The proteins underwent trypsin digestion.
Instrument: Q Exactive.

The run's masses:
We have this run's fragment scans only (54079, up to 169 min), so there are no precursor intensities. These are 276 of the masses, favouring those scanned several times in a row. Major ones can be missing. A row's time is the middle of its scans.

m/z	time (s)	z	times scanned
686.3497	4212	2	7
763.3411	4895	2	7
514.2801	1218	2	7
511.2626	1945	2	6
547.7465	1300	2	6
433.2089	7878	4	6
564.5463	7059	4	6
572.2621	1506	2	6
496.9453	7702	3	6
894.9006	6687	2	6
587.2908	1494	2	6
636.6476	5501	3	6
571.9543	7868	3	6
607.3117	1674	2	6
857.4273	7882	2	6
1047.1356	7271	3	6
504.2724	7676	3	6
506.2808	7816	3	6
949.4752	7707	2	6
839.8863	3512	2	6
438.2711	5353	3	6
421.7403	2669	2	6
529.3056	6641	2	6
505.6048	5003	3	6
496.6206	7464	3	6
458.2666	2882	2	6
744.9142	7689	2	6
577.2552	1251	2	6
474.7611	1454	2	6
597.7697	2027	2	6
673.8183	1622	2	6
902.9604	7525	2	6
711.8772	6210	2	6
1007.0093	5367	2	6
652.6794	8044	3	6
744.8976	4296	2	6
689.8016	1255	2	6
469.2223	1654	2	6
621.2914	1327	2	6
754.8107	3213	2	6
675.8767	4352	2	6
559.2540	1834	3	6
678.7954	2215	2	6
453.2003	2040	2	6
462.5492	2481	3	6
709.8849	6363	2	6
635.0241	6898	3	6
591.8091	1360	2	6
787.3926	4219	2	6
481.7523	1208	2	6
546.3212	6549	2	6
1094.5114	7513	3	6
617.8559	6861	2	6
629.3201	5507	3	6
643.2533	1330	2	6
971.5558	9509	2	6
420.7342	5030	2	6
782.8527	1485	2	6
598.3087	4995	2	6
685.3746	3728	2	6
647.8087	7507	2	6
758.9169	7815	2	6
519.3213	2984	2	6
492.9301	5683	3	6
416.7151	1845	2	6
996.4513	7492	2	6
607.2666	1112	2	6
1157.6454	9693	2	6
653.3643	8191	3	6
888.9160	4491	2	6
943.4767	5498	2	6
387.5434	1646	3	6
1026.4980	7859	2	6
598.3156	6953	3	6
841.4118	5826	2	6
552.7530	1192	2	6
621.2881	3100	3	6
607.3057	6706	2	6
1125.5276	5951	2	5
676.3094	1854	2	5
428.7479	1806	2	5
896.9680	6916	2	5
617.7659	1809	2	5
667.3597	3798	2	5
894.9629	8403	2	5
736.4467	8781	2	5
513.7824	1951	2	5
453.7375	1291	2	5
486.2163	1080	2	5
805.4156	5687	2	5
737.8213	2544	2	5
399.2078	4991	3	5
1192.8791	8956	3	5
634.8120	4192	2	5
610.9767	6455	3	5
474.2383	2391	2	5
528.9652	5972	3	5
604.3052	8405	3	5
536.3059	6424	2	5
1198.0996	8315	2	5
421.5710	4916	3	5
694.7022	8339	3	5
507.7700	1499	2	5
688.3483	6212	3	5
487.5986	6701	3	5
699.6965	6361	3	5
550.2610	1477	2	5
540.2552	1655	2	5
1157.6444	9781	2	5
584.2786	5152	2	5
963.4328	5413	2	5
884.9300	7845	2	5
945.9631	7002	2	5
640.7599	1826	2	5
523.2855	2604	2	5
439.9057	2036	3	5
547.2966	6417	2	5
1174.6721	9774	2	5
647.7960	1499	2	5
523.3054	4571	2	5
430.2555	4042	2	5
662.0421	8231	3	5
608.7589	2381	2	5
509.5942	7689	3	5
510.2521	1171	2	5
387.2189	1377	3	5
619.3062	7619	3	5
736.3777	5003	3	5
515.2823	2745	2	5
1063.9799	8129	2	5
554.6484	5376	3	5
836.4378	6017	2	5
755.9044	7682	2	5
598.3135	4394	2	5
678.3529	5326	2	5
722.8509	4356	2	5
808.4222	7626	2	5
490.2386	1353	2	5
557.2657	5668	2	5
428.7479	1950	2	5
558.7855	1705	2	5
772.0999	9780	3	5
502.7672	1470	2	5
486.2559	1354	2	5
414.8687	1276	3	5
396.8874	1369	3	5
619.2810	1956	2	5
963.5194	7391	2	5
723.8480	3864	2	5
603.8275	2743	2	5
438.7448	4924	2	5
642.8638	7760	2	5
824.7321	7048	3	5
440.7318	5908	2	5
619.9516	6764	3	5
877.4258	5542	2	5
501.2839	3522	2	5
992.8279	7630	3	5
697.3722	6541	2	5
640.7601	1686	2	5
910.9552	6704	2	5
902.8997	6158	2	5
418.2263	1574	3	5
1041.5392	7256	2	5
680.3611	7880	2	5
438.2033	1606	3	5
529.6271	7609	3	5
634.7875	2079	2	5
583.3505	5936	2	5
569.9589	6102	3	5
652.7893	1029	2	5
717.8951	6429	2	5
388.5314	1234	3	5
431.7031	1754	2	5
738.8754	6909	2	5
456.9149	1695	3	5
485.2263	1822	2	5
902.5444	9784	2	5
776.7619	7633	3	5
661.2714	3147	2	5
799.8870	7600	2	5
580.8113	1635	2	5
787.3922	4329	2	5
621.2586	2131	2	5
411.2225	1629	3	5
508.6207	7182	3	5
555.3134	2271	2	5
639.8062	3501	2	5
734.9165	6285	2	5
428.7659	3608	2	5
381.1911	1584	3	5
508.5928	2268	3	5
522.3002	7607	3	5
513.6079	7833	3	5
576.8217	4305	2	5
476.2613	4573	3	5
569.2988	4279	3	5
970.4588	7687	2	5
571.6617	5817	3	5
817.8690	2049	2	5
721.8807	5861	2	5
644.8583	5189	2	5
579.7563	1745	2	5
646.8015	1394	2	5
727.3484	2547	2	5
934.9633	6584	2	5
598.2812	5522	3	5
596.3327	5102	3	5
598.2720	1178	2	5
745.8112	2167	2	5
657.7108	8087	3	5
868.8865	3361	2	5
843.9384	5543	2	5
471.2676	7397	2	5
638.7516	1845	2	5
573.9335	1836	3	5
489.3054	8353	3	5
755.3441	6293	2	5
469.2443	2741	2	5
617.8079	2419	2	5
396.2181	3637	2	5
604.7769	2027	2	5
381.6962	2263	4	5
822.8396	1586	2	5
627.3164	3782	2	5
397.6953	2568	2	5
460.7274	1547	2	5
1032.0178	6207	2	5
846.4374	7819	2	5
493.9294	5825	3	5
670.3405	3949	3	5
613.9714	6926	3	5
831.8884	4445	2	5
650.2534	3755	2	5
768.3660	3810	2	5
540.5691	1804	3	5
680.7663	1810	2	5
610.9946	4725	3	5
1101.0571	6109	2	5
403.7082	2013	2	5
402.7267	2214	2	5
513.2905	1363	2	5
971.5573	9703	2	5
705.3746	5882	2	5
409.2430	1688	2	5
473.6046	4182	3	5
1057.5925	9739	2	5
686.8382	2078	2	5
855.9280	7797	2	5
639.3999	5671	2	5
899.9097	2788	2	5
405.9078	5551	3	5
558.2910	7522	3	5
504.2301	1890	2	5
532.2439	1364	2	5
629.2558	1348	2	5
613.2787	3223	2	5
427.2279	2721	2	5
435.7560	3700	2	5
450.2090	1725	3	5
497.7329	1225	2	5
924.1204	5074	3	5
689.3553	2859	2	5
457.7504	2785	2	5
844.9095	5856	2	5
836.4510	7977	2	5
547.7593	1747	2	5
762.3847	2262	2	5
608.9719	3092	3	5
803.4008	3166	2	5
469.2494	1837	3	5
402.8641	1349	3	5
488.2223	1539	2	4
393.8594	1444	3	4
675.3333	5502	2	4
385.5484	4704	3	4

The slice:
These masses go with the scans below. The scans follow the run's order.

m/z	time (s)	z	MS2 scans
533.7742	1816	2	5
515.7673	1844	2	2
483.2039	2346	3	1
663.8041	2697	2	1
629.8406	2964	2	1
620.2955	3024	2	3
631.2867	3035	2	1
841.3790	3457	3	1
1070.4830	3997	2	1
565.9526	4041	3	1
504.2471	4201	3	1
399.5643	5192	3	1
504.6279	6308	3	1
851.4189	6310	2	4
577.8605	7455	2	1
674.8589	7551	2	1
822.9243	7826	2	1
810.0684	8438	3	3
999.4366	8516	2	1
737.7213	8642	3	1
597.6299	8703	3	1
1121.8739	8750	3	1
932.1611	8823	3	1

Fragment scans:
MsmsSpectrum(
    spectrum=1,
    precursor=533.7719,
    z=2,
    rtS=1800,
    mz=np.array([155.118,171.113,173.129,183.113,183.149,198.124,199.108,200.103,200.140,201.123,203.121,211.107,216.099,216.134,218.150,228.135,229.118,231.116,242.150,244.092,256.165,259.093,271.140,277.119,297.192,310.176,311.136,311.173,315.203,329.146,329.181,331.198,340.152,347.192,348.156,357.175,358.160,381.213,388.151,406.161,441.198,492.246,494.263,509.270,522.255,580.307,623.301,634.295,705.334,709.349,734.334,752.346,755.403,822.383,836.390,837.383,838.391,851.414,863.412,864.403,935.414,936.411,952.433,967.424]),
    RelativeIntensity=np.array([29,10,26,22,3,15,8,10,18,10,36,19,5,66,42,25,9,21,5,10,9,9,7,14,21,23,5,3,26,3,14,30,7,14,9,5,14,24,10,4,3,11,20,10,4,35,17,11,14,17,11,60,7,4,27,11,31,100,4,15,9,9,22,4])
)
Peak annotations: 310.18 y2; 381.21 y3; 509.27 y4; 580.31 y5; 709.35 y6; 838.39 y7; 952.43 y8; 228.14 b2; 357.18 b3; 492.25 y4-NH3; 935.41 y8-NH3; 211.11 b2-NH3; 340.15 b3-NH3; 200.14 a2; 329.18 a3; 271.14 int. AQA; 311.14 int. EAQ-H2O; 329.15 int. EAQ; 936.41 y8-NH3 iso1
Candidates, best first: {"LNEEAQAYK picked at isotope +1": "90%"}

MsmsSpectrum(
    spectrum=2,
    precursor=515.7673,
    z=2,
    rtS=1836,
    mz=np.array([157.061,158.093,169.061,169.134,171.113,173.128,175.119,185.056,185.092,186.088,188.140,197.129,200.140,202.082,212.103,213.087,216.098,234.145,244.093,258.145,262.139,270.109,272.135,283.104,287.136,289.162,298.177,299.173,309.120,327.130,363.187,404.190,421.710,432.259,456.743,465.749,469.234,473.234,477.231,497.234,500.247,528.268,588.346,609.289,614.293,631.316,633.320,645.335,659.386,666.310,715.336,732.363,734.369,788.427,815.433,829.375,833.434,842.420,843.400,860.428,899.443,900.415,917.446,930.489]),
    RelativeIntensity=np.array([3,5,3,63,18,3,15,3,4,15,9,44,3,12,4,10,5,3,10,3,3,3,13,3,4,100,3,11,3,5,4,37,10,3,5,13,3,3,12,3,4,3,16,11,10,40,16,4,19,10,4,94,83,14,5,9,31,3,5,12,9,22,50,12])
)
Peak annotations: 175.12 y1; 289.16 y2; 404.19 y3; 631.32 y5; 732.36 y6; 860.43 y7; 917.45 y8; 171.11 b2; 299.17 b3; 158.09 y1-NH3; 272.14 y2-NH3; 500.25 y4-NH3; 614.29 y5-NH3; 715.34 y6-NH3; 842.42 y7-H2O; 843.40 y7-NH3; 421.71 y7-H2O++; 899.44 y8-H2O; 900.42 y8-NH3; 497.23 b5-NH3; 186.09 int. GQ; 216.10 int. TN; 287.14 int. GQT
Candidates, best first: {"LGQTNLDNR": "99%"}

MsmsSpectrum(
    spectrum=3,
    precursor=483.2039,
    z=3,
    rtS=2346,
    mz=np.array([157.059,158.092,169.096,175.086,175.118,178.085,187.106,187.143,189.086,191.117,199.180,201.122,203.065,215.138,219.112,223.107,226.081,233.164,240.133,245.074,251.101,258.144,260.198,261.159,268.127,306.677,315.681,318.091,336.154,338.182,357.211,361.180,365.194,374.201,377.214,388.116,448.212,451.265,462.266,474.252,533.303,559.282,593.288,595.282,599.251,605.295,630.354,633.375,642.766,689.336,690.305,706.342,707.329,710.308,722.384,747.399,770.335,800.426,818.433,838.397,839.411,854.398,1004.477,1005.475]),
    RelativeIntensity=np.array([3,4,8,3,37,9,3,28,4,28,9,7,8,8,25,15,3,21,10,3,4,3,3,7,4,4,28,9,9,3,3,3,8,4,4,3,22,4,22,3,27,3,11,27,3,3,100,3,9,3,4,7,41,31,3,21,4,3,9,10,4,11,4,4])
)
Peak annotations: 175.12 y1; 361.18 y3; 448.21 y4; 595.28 y5; 710.31 y6; 838.40 y7; 599.25 y10++; 642.77 y11++; 251.10 b2; 158.09 y1-NH3; 223.11 a2; 318.09 int. SDD
Candidates, best first: {"YSDDEKDFSADR": "99%"}

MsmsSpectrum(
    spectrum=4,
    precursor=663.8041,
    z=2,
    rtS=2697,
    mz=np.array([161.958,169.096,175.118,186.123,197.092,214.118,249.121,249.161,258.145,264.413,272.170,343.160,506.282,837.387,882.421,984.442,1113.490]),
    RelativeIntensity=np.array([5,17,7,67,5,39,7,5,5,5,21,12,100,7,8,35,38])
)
Peak annotations: 175.12 y1; 272.17 y2; 506.28 y4; 837.39 y7; 984.44 y8; 1113.49 y9; 214.12 b2; 343.16 b3; 197.09 b2-NH3; 186.12 a2; 249.12 int. FT
Candidates, best first: {"NVEFTDDPHPR": "99%"}

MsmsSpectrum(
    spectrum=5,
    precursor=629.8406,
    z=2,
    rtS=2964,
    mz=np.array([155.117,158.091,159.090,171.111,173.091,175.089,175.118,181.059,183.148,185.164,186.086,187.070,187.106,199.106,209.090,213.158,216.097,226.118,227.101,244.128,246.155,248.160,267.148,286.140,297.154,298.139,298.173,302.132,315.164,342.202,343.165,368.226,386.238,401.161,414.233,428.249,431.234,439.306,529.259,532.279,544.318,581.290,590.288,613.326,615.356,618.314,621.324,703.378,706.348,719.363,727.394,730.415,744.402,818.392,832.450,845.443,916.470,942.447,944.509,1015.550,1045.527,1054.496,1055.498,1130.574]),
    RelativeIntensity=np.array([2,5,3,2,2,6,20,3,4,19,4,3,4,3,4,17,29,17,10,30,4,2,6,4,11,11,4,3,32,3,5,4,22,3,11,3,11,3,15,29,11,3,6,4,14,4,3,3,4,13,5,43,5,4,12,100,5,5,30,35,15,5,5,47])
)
Peak annotations: 175.12 y1; 246.16 y2; 431.23 y4; 532.28 y5; 730.42 y7; 845.44 y8; 944.51 y9; 1015.55 y10; 1130.57 y11; 244.13 b2; 315.16 b3; 414.23 b4; 529.26 b5; 727.39 b7; 158.09 y1-NH3; 226.12 b2-H2O; 227.10 b2-NH3; 297.15 b3-H2O; 298.14 b3-NH3; 386.24 a4; 621.32 parent-NH3++; 171.11 int. AV; 173.09 int. TA; 186.09 int. AN; 187.07 int. DA; 286.14 int. DAV
Candidates, best first: {"KDAVDVVTANAR": "99%"}

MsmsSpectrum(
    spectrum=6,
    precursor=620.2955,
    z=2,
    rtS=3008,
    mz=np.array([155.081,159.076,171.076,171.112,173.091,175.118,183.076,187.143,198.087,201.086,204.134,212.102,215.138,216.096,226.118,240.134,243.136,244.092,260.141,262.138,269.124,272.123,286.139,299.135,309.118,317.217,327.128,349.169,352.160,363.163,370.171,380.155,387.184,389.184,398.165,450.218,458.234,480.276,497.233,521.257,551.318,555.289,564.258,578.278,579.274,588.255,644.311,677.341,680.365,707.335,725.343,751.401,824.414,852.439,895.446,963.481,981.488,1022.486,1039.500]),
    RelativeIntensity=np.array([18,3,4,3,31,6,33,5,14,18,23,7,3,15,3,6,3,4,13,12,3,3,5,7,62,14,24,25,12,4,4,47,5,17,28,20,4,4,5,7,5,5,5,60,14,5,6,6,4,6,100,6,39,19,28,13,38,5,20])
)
Peak annotations: 262.14 y2; 349.17 y3; 450.22 y4; 521.26 y5; 578.28 y6; 725.34 y7; 824.41 y8; 895.45 y9; 1039.50 y11; 201.09 b2; 707.34 y7-H2O; 183.08 b2-H2O; 327.13 b4-H2O; 398.17 b5-H2O; 497.23 b6-H2O; 173.09 a2; 159.08 int. SA; 171.11 int. AV; 198.09 int. AGS-H2O; 216.10 int. AGS
Candidates, best first: {"EAGSAVFGATSDK": "99%"}

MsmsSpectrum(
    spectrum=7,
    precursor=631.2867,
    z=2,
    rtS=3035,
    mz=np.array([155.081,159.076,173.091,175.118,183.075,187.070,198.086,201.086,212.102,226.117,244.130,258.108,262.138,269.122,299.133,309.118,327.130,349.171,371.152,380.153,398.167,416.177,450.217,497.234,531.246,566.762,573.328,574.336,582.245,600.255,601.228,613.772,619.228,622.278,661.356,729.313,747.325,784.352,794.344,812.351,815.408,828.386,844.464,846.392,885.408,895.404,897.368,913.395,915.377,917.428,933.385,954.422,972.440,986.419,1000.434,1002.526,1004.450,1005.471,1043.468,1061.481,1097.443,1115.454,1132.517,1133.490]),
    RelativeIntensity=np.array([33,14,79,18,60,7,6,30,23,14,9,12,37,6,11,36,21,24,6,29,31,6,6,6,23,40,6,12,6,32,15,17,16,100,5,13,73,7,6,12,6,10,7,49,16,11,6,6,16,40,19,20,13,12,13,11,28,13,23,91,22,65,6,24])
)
Peak annotations: nothing assigned
Candidates, best first: no peptide assigned

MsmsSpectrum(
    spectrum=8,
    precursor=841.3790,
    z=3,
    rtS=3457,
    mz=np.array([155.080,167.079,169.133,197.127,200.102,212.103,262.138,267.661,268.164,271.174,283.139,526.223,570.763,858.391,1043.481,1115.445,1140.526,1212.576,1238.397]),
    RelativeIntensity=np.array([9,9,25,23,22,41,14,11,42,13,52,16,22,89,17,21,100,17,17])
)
Peak annotations: 262.14 y2; 858.39 y9; 1043.48 y11; 1140.53 y12; 570.76 y12++; 200.10 b3; 1115.45 b12; 169.13 int. PV-CO; 197.13 int. PV; 212.10 int. PN; 268.16 int. APV; 283.14 int. APN; 526.22 int. PNAAGD
Candidates, best first: {"GAAVADDEEEGAPVAPNAPNAAGDAKD": "60%"}

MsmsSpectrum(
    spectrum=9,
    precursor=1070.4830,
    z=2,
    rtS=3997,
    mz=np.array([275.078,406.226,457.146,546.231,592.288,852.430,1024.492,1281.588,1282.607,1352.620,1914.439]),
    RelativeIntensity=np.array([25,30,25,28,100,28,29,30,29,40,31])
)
Peak annotations: 406.23 y4; 592.29 y6; 852.43 y8; 1024.49 y10; 1281.59 y12; 1352.62 y13; 546.23 b5; 275.08 int. C(+57.02)N
Candidates, best first: {"VTC(+57.02)NAQNAEQGDFIADTSAK": "90%"}

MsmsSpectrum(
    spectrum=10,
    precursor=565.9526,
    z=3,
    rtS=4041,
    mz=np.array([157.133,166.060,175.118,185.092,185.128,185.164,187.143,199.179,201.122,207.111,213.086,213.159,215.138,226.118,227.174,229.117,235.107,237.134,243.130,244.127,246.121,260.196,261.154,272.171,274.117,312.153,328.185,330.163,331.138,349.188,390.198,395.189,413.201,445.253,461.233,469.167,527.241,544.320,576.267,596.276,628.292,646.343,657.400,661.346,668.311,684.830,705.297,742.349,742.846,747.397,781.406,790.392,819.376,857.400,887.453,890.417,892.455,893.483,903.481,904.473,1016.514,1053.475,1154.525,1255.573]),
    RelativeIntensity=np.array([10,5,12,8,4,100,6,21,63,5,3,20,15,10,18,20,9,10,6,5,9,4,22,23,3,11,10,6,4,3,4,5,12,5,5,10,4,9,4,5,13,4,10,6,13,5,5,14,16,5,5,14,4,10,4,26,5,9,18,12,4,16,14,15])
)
Peak annotations: 261.15 y2; 390.20 y3; 461.23 y4; 705.30 y6; 890.42 y8; 1053.48 y9; 527.24 y9++; 1154.53 y10; 1255.57 y11; 628.29 y11++; 684.83 y12++; 742.35 y13++; 213.16 b2; 328.19 b3; 244.13 y2-NH3; 185.16 a2; 312.15 int. DIT-H2O; 330.16 int. DIT; 742.85 y13++ iso1
Candidates, best first: {"LVDITTYGKDEAENK": "99%"}

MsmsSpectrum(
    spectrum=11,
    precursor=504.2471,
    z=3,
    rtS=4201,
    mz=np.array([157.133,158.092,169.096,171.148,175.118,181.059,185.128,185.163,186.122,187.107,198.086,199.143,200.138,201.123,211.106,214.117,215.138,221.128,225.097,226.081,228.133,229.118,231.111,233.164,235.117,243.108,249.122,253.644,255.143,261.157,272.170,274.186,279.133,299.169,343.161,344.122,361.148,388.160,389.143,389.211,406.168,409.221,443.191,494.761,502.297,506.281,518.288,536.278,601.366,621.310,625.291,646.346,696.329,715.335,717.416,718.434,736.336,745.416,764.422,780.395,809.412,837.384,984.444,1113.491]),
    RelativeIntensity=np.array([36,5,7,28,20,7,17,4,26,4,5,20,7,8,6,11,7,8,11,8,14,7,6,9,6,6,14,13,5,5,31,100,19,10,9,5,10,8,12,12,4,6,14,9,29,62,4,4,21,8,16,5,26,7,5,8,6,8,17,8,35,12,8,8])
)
Relative to scan 4, the neutral mass is about 184.13 Da heavier. Recurring here: scan 4's y1, y2, y4, y7, y8 and y9.
Peak annotations: 175.12 y1; 272.17 y2; 506.28 y4; 253.64 y4++; 621.31 y5; 736.34 y6; 837.38 y7; 984.44 y8; 1113.49 y9; 185.13 b2; 299.17 b3; 158.09 y1-NH3; 255.14 y2-NH3; 157.13 a2; 343.16 int. NVE
Candidates, best first: {"ALNVEFTDDPHPR": "99%"}

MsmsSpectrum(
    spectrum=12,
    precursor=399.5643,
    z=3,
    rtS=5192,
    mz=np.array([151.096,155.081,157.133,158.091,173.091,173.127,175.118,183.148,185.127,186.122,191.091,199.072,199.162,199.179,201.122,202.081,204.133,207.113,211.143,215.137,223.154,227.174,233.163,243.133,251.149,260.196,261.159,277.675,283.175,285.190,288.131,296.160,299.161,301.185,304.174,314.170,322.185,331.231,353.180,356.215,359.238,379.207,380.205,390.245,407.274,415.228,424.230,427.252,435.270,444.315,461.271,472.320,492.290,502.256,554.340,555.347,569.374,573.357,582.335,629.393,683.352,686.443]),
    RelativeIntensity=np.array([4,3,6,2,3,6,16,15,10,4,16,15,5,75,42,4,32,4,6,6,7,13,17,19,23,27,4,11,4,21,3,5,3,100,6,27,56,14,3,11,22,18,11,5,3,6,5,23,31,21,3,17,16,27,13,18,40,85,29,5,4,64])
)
Peak annotations: 204.13 y2; 301.19 y3; 151.10 y3++; 415.23 y4; 502.26 y5; 185.13 b2; 322.19 b3; 435.27 b4; 582.34 b5; 186.12 y2-H2O; 283.18 y3-H2O; 304.17 b3-H2O; 157.13 a2; 407.27 a4; 554.34 a5; 461.27 int. LFLS
Candidates, best first: {"ALHLFLSNPGK": "99%"}

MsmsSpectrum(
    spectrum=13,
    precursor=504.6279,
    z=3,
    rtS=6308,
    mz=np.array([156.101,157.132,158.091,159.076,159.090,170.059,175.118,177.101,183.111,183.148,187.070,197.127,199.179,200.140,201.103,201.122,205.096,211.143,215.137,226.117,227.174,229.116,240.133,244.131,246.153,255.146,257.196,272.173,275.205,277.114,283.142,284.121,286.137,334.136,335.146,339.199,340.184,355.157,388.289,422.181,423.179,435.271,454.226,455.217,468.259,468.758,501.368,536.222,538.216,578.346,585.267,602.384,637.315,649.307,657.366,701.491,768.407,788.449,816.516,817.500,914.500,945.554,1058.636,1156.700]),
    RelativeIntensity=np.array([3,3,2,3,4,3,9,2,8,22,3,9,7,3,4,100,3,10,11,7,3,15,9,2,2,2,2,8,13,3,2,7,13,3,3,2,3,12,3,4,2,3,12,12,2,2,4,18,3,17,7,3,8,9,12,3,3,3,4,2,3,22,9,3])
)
Peak annotations: 275.21 y2; 388.29 y3; 501.37 y4; 701.49 y6; 816.52 y7; 945.55 y8; 1058.64 y9; 578.35 y10++; 229.12 b2; 286.14 b3; 454.23 b5; 257.20 y2-H2O; 201.12 a2; 183.15 int. PL-CO; 199.18 int. IL-CO; 211.14 int. PL; 226.12 int. GAP; 227.17 int. IL; 339.20 int. LGAP; 340.18 int. PLE
Candidates, best first: {"DLGAPLEDSILIKK": "99%"}

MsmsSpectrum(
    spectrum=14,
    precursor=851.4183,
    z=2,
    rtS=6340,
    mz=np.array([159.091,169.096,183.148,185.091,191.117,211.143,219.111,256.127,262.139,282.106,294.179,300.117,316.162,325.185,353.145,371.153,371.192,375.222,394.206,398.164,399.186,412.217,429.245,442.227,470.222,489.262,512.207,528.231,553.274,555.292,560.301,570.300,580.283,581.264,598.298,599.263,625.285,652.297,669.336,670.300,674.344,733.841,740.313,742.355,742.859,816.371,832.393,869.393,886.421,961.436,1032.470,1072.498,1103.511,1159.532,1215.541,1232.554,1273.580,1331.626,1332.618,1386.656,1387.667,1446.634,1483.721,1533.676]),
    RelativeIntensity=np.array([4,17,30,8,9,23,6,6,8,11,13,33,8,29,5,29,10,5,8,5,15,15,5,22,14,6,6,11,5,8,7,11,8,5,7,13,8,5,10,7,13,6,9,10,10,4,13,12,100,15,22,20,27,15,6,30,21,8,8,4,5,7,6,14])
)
Peak annotations: nothing assigned
Candidates, best first: unknown

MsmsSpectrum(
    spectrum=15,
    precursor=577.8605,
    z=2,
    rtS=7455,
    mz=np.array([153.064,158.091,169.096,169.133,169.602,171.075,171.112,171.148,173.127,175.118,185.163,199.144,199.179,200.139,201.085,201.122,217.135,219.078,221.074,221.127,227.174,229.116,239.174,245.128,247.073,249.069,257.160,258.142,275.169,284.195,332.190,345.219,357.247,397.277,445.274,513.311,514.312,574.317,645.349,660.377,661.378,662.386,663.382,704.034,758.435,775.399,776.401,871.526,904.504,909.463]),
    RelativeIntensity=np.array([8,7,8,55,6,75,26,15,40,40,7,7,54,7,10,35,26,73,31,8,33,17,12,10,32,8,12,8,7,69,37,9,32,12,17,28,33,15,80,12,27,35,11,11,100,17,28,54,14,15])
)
Peak annotations: nothing assigned
Candidates, best first: no reliable match

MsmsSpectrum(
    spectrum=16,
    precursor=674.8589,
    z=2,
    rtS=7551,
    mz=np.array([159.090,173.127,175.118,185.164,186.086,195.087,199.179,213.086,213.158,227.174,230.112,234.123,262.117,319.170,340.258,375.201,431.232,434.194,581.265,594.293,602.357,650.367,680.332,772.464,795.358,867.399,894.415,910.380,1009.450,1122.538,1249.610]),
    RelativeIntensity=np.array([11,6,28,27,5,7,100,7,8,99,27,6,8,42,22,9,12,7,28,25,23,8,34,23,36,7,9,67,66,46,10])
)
Peak annotations: 175.12 y1; 319.17 y3; 434.19 y4; 581.27 y5; 680.33 y6; 795.36 y7; 910.38 y8; 1009.45 y9; 1122.54 y10; 227.17 b2; 340.26 b3; 199.18 a2; 185.16 int. IV-CO; 213.16 int. IV
Candidates, best first: {"LLIVDDVFDSGR": "99%"}

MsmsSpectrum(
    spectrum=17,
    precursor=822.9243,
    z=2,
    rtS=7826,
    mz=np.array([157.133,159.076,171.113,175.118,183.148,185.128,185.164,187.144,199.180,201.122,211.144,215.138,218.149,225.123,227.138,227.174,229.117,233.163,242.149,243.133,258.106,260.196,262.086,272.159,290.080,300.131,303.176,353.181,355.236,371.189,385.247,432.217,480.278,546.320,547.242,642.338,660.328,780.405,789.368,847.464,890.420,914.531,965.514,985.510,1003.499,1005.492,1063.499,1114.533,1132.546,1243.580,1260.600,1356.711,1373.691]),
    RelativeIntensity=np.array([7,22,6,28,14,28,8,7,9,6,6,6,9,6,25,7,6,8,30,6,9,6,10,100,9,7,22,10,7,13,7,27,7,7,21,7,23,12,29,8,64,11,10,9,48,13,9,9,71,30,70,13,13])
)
Peak annotations: 175.12 y1; 303.18 y2; 432.22 y3; 547.24 y4; 660.33 y5; 789.37 y6; 890.42 y7; 1003.50 y8; 1132.55 y9; 1260.60 y10; 1373.69 y11; 159.08 b2; 272.16 b3; 385.25 b4; 642.34 b6; 985.51 b9; 1114.53 y9-H2O; 1243.58 y10-NH3; 157.13 int. AL-CO; 185.13 int. AL; 187.14 int. LT-CO; 199.18 int. LL-CO; 201.12 int. LD-CO; 215.14 int. LT; 225.12 int. EL-H2O; 227.17 int. LL; 229.12 int. LD; 242.15 int. LQ; 243.13 int. EL; 258.11 int. QE; 353.18 int. LQE-H2O; 371.19 int. LQE
Candidates, best first: {"SALLQELTELDEQR": "99%"}

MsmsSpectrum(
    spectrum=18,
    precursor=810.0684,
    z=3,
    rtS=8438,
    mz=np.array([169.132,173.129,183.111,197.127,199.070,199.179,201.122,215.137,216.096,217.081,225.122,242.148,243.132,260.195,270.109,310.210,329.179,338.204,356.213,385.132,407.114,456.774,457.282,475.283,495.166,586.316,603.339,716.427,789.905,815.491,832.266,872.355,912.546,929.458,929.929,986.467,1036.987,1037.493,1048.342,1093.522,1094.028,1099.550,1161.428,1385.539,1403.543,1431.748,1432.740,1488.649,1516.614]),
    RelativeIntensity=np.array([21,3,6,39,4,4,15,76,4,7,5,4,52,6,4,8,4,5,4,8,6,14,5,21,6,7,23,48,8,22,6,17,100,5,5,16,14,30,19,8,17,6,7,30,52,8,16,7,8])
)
Peak annotations: 260.20 y2; 475.28 y5; 603.34 y6; 716.43 y7; 815.49 y8; 912.55 y9; 456.77 y9++; 1431.75 y14; 789.91 y15++; 1036.99 y19++; 1093.52 y20++; 243.13 b2; 356.21 b3; 1403.54 b12; 1516.61 b13; 201.12 y4-NH3++; 457.28 y5-H2O; 586.32 y6-NH3; 225.12 b2-H2O; 338.20 b3-H2O; 1385.54 b12-H2O; 215.14 a2; 169.13 int. PV-CO; 197.13 int. PV; 199.07 int. SE-H2O; 216.10 int. GSA; 217.08 int. SE; 242.15 int. IQ; 310.21 int. LPV; 329.18 int. GSAL; 407.11 int. PGD(+21.98)D; 495.17 int. SEYD; 1037.49 y19++ iso1; 1094.03 y20++ iso1
Candidates, best first: {"ELLSEYDFPGDDLPVIQGSALK and a sodium ion in place of a proton (+21.982 Da), position not fixed by the fragments": "90%"}

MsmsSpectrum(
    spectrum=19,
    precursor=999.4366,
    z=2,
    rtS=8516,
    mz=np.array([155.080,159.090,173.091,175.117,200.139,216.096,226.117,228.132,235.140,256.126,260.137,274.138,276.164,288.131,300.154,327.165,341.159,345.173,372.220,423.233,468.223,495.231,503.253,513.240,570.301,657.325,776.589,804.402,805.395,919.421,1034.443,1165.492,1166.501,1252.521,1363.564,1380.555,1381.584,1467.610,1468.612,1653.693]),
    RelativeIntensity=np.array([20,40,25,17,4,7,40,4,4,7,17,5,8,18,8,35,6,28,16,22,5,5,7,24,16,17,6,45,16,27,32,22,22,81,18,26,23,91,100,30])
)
Peak annotations: 175.12 y1; 276.16 y2; 423.23 y3; 570.30 y4; 657.33 y5; 804.40 y6; 919.42 y7; 1034.44 y8; 1165.49 y9; 1252.52 y10; 1467.61 y12; 1653.69 y13; 173.09 b2; 345.17 b4; 1363.56 y11-NH3; 155.08 b2-H2O; 226.12 b3-H2O; 327.17 b4-H2O; 513.24 b5-H2O; 216.10 int. SQ; 256.13 int. TAT-H2O; 260.14 int. TW-CO; 274.14 int. TAT; 288.13 int. TW; 159.09 immonium W; 1166.50 y9 iso1; 1468.61 y12 iso1
Candidates, best first: {"ATATWSQSMDDFSFFTR": "99%"}

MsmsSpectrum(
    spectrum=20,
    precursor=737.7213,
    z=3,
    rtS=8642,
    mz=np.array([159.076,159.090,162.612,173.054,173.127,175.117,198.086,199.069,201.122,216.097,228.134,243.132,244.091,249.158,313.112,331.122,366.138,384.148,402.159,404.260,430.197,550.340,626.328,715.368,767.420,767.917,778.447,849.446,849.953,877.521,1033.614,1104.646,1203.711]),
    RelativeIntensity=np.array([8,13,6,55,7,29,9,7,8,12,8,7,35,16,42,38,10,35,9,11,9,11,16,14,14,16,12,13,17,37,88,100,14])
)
Peak annotations: 175.12 y1; 404.26 y3; 778.45 y6; 877.52 y7; 1033.61 y9; 1104.65 y10; 1203.71 y11; 767.42 y15++; 173.05 b2; 244.09 b3; 331.12 b4; 402.16 b5; 313.11 b4-H2O; 384.15 b5-H2O; 216.10 a3; 159.08 int. AS; 228.13 int. VAG; 767.92 y15++ iso1
Candidates, best first: {"DGASALYGSDAVAGVVNFITKR": "99%"}

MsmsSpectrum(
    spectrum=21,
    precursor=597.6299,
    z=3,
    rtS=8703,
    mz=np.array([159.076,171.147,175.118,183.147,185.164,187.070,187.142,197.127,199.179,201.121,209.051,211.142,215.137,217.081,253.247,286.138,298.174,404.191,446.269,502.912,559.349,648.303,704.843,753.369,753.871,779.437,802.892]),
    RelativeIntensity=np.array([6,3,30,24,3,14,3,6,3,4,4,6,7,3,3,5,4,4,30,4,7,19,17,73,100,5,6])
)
Peak annotations: 175.12 y1; 446.27 y4; 559.35 y5; 779.44 y7; 648.30 y11++; 704.84 y12++; 753.37 y13++; 187.07 b2; 286.14 b3; 159.08 a2; 183.15 int. PL-CO; 187.14 int. TL-CO; 197.13 int. VP; 201.12 int. LS; 211.14 int. PL; 215.14 int. TL; 298.17 int. PLS; 753.87 y13++ iso1
Candidates, best first: {"ADVPLSEMFGYIGTLR with a sodium ion in place of a proton (+21.982 Da); the site is not settled": "90%"}

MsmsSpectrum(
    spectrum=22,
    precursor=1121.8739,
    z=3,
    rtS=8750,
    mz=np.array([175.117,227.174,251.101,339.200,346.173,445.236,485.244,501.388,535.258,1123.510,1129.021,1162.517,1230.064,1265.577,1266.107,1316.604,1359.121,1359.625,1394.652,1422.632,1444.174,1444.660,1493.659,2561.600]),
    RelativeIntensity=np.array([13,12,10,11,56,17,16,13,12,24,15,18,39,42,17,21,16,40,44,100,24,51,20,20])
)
Peak annotations: 175.12 y1; 485.24 y3; 1162.52 y10; 1422.63 y12; 1493.66 y13; 1359.12 y25++; 1394.65 y26++; 1444.17 y27++; 251.10 b2; 346.17 b3-H2O; 227.17 int. II; 339.20 int. PLQ; 1359.63 y25++ iso1
Candidates, best first: {"YSIIVASTASDAAPLQFLAPYTGTTMGEYFR plus a sodium ion in place of a proton (+21.982 Da), site not determined": "40%"}

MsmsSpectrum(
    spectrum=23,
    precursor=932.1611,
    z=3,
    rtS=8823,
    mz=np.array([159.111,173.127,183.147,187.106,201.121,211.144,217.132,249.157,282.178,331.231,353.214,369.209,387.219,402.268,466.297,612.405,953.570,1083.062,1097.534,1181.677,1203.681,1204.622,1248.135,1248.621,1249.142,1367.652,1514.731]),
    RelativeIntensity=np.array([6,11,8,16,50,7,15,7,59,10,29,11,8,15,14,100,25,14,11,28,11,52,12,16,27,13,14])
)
Peak annotations: 331.23 y3; 402.27 y4; 612.41 y6; 953.57 y9; 1181.68 y11; 1204.62 y22++; 1248.14 y23++; 201.12 b2; 387.22 b4; 1367.65 b13; 282.18 b3-H2O; 369.21 b4-H2O; 173.13 a2; 159.11 int. SV-CO; 183.15 int. IP-CO; 187.11 int. SV; 211.14 int. IP; 353.21 int. PIAA; 466.30 int. PIAAI
Candidates, best first: {"ISVSPFANEIDTAFVDINNIPIAAIK + a sodium ion in place of a proton (+21.982 Da) (site open)": "40%"}

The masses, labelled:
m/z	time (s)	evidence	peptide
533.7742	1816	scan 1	LNEEAQAYK picked at isotope +1
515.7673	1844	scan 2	LGQTNLDNR
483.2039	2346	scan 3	YSDDEKDFSADR
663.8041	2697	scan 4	NVEFTDDPHPR
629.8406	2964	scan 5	KDAVDVVTANAR
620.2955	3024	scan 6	EAGSAVFGATSDK
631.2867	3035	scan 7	unlabelled
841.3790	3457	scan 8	GAAVADDEEEGAPVAPNAPNAAGDAKD (uncertain)
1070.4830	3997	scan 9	VTC(+57.02)NAQNAEQGDFIADTSAK
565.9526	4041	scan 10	LVDITTYGKDEAENK
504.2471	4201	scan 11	ALNVEFTDDPHPR
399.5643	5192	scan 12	ALHLFLSNPGK
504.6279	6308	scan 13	DLGAPLEDSILIKK
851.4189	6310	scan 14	unlabelled
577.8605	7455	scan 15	unlabelled
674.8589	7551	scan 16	LLIVDDVFDSGR
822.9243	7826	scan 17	SALLQELTELDEQR
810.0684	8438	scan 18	ELLSEYDFPGDDLPVIQGSALK, carrying a sodium ion in place of a proton (+21.982 Da) at an undetermined site
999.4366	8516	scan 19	ATATWSQSMDDFSFFTR
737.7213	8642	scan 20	DGASALYGSDAVAGVVNFITKR
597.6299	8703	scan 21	ADVPLSEMFGYIGTLR, carrying a sodium ion in place of a proton (+21.982 Da) at an undetermined site
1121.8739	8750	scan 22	YSIIVASTASDAAPLQFLAPYTGTTMGEYFR and a sodium ion in place of a proton (+21.982 Da), position not fixed by the fragments (only a guess)
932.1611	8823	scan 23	ISVSPFANEIDTAFVDINNIPIAAIK + a sodium ion in place of a proton (+21.982 Da) (site open) (only a guess)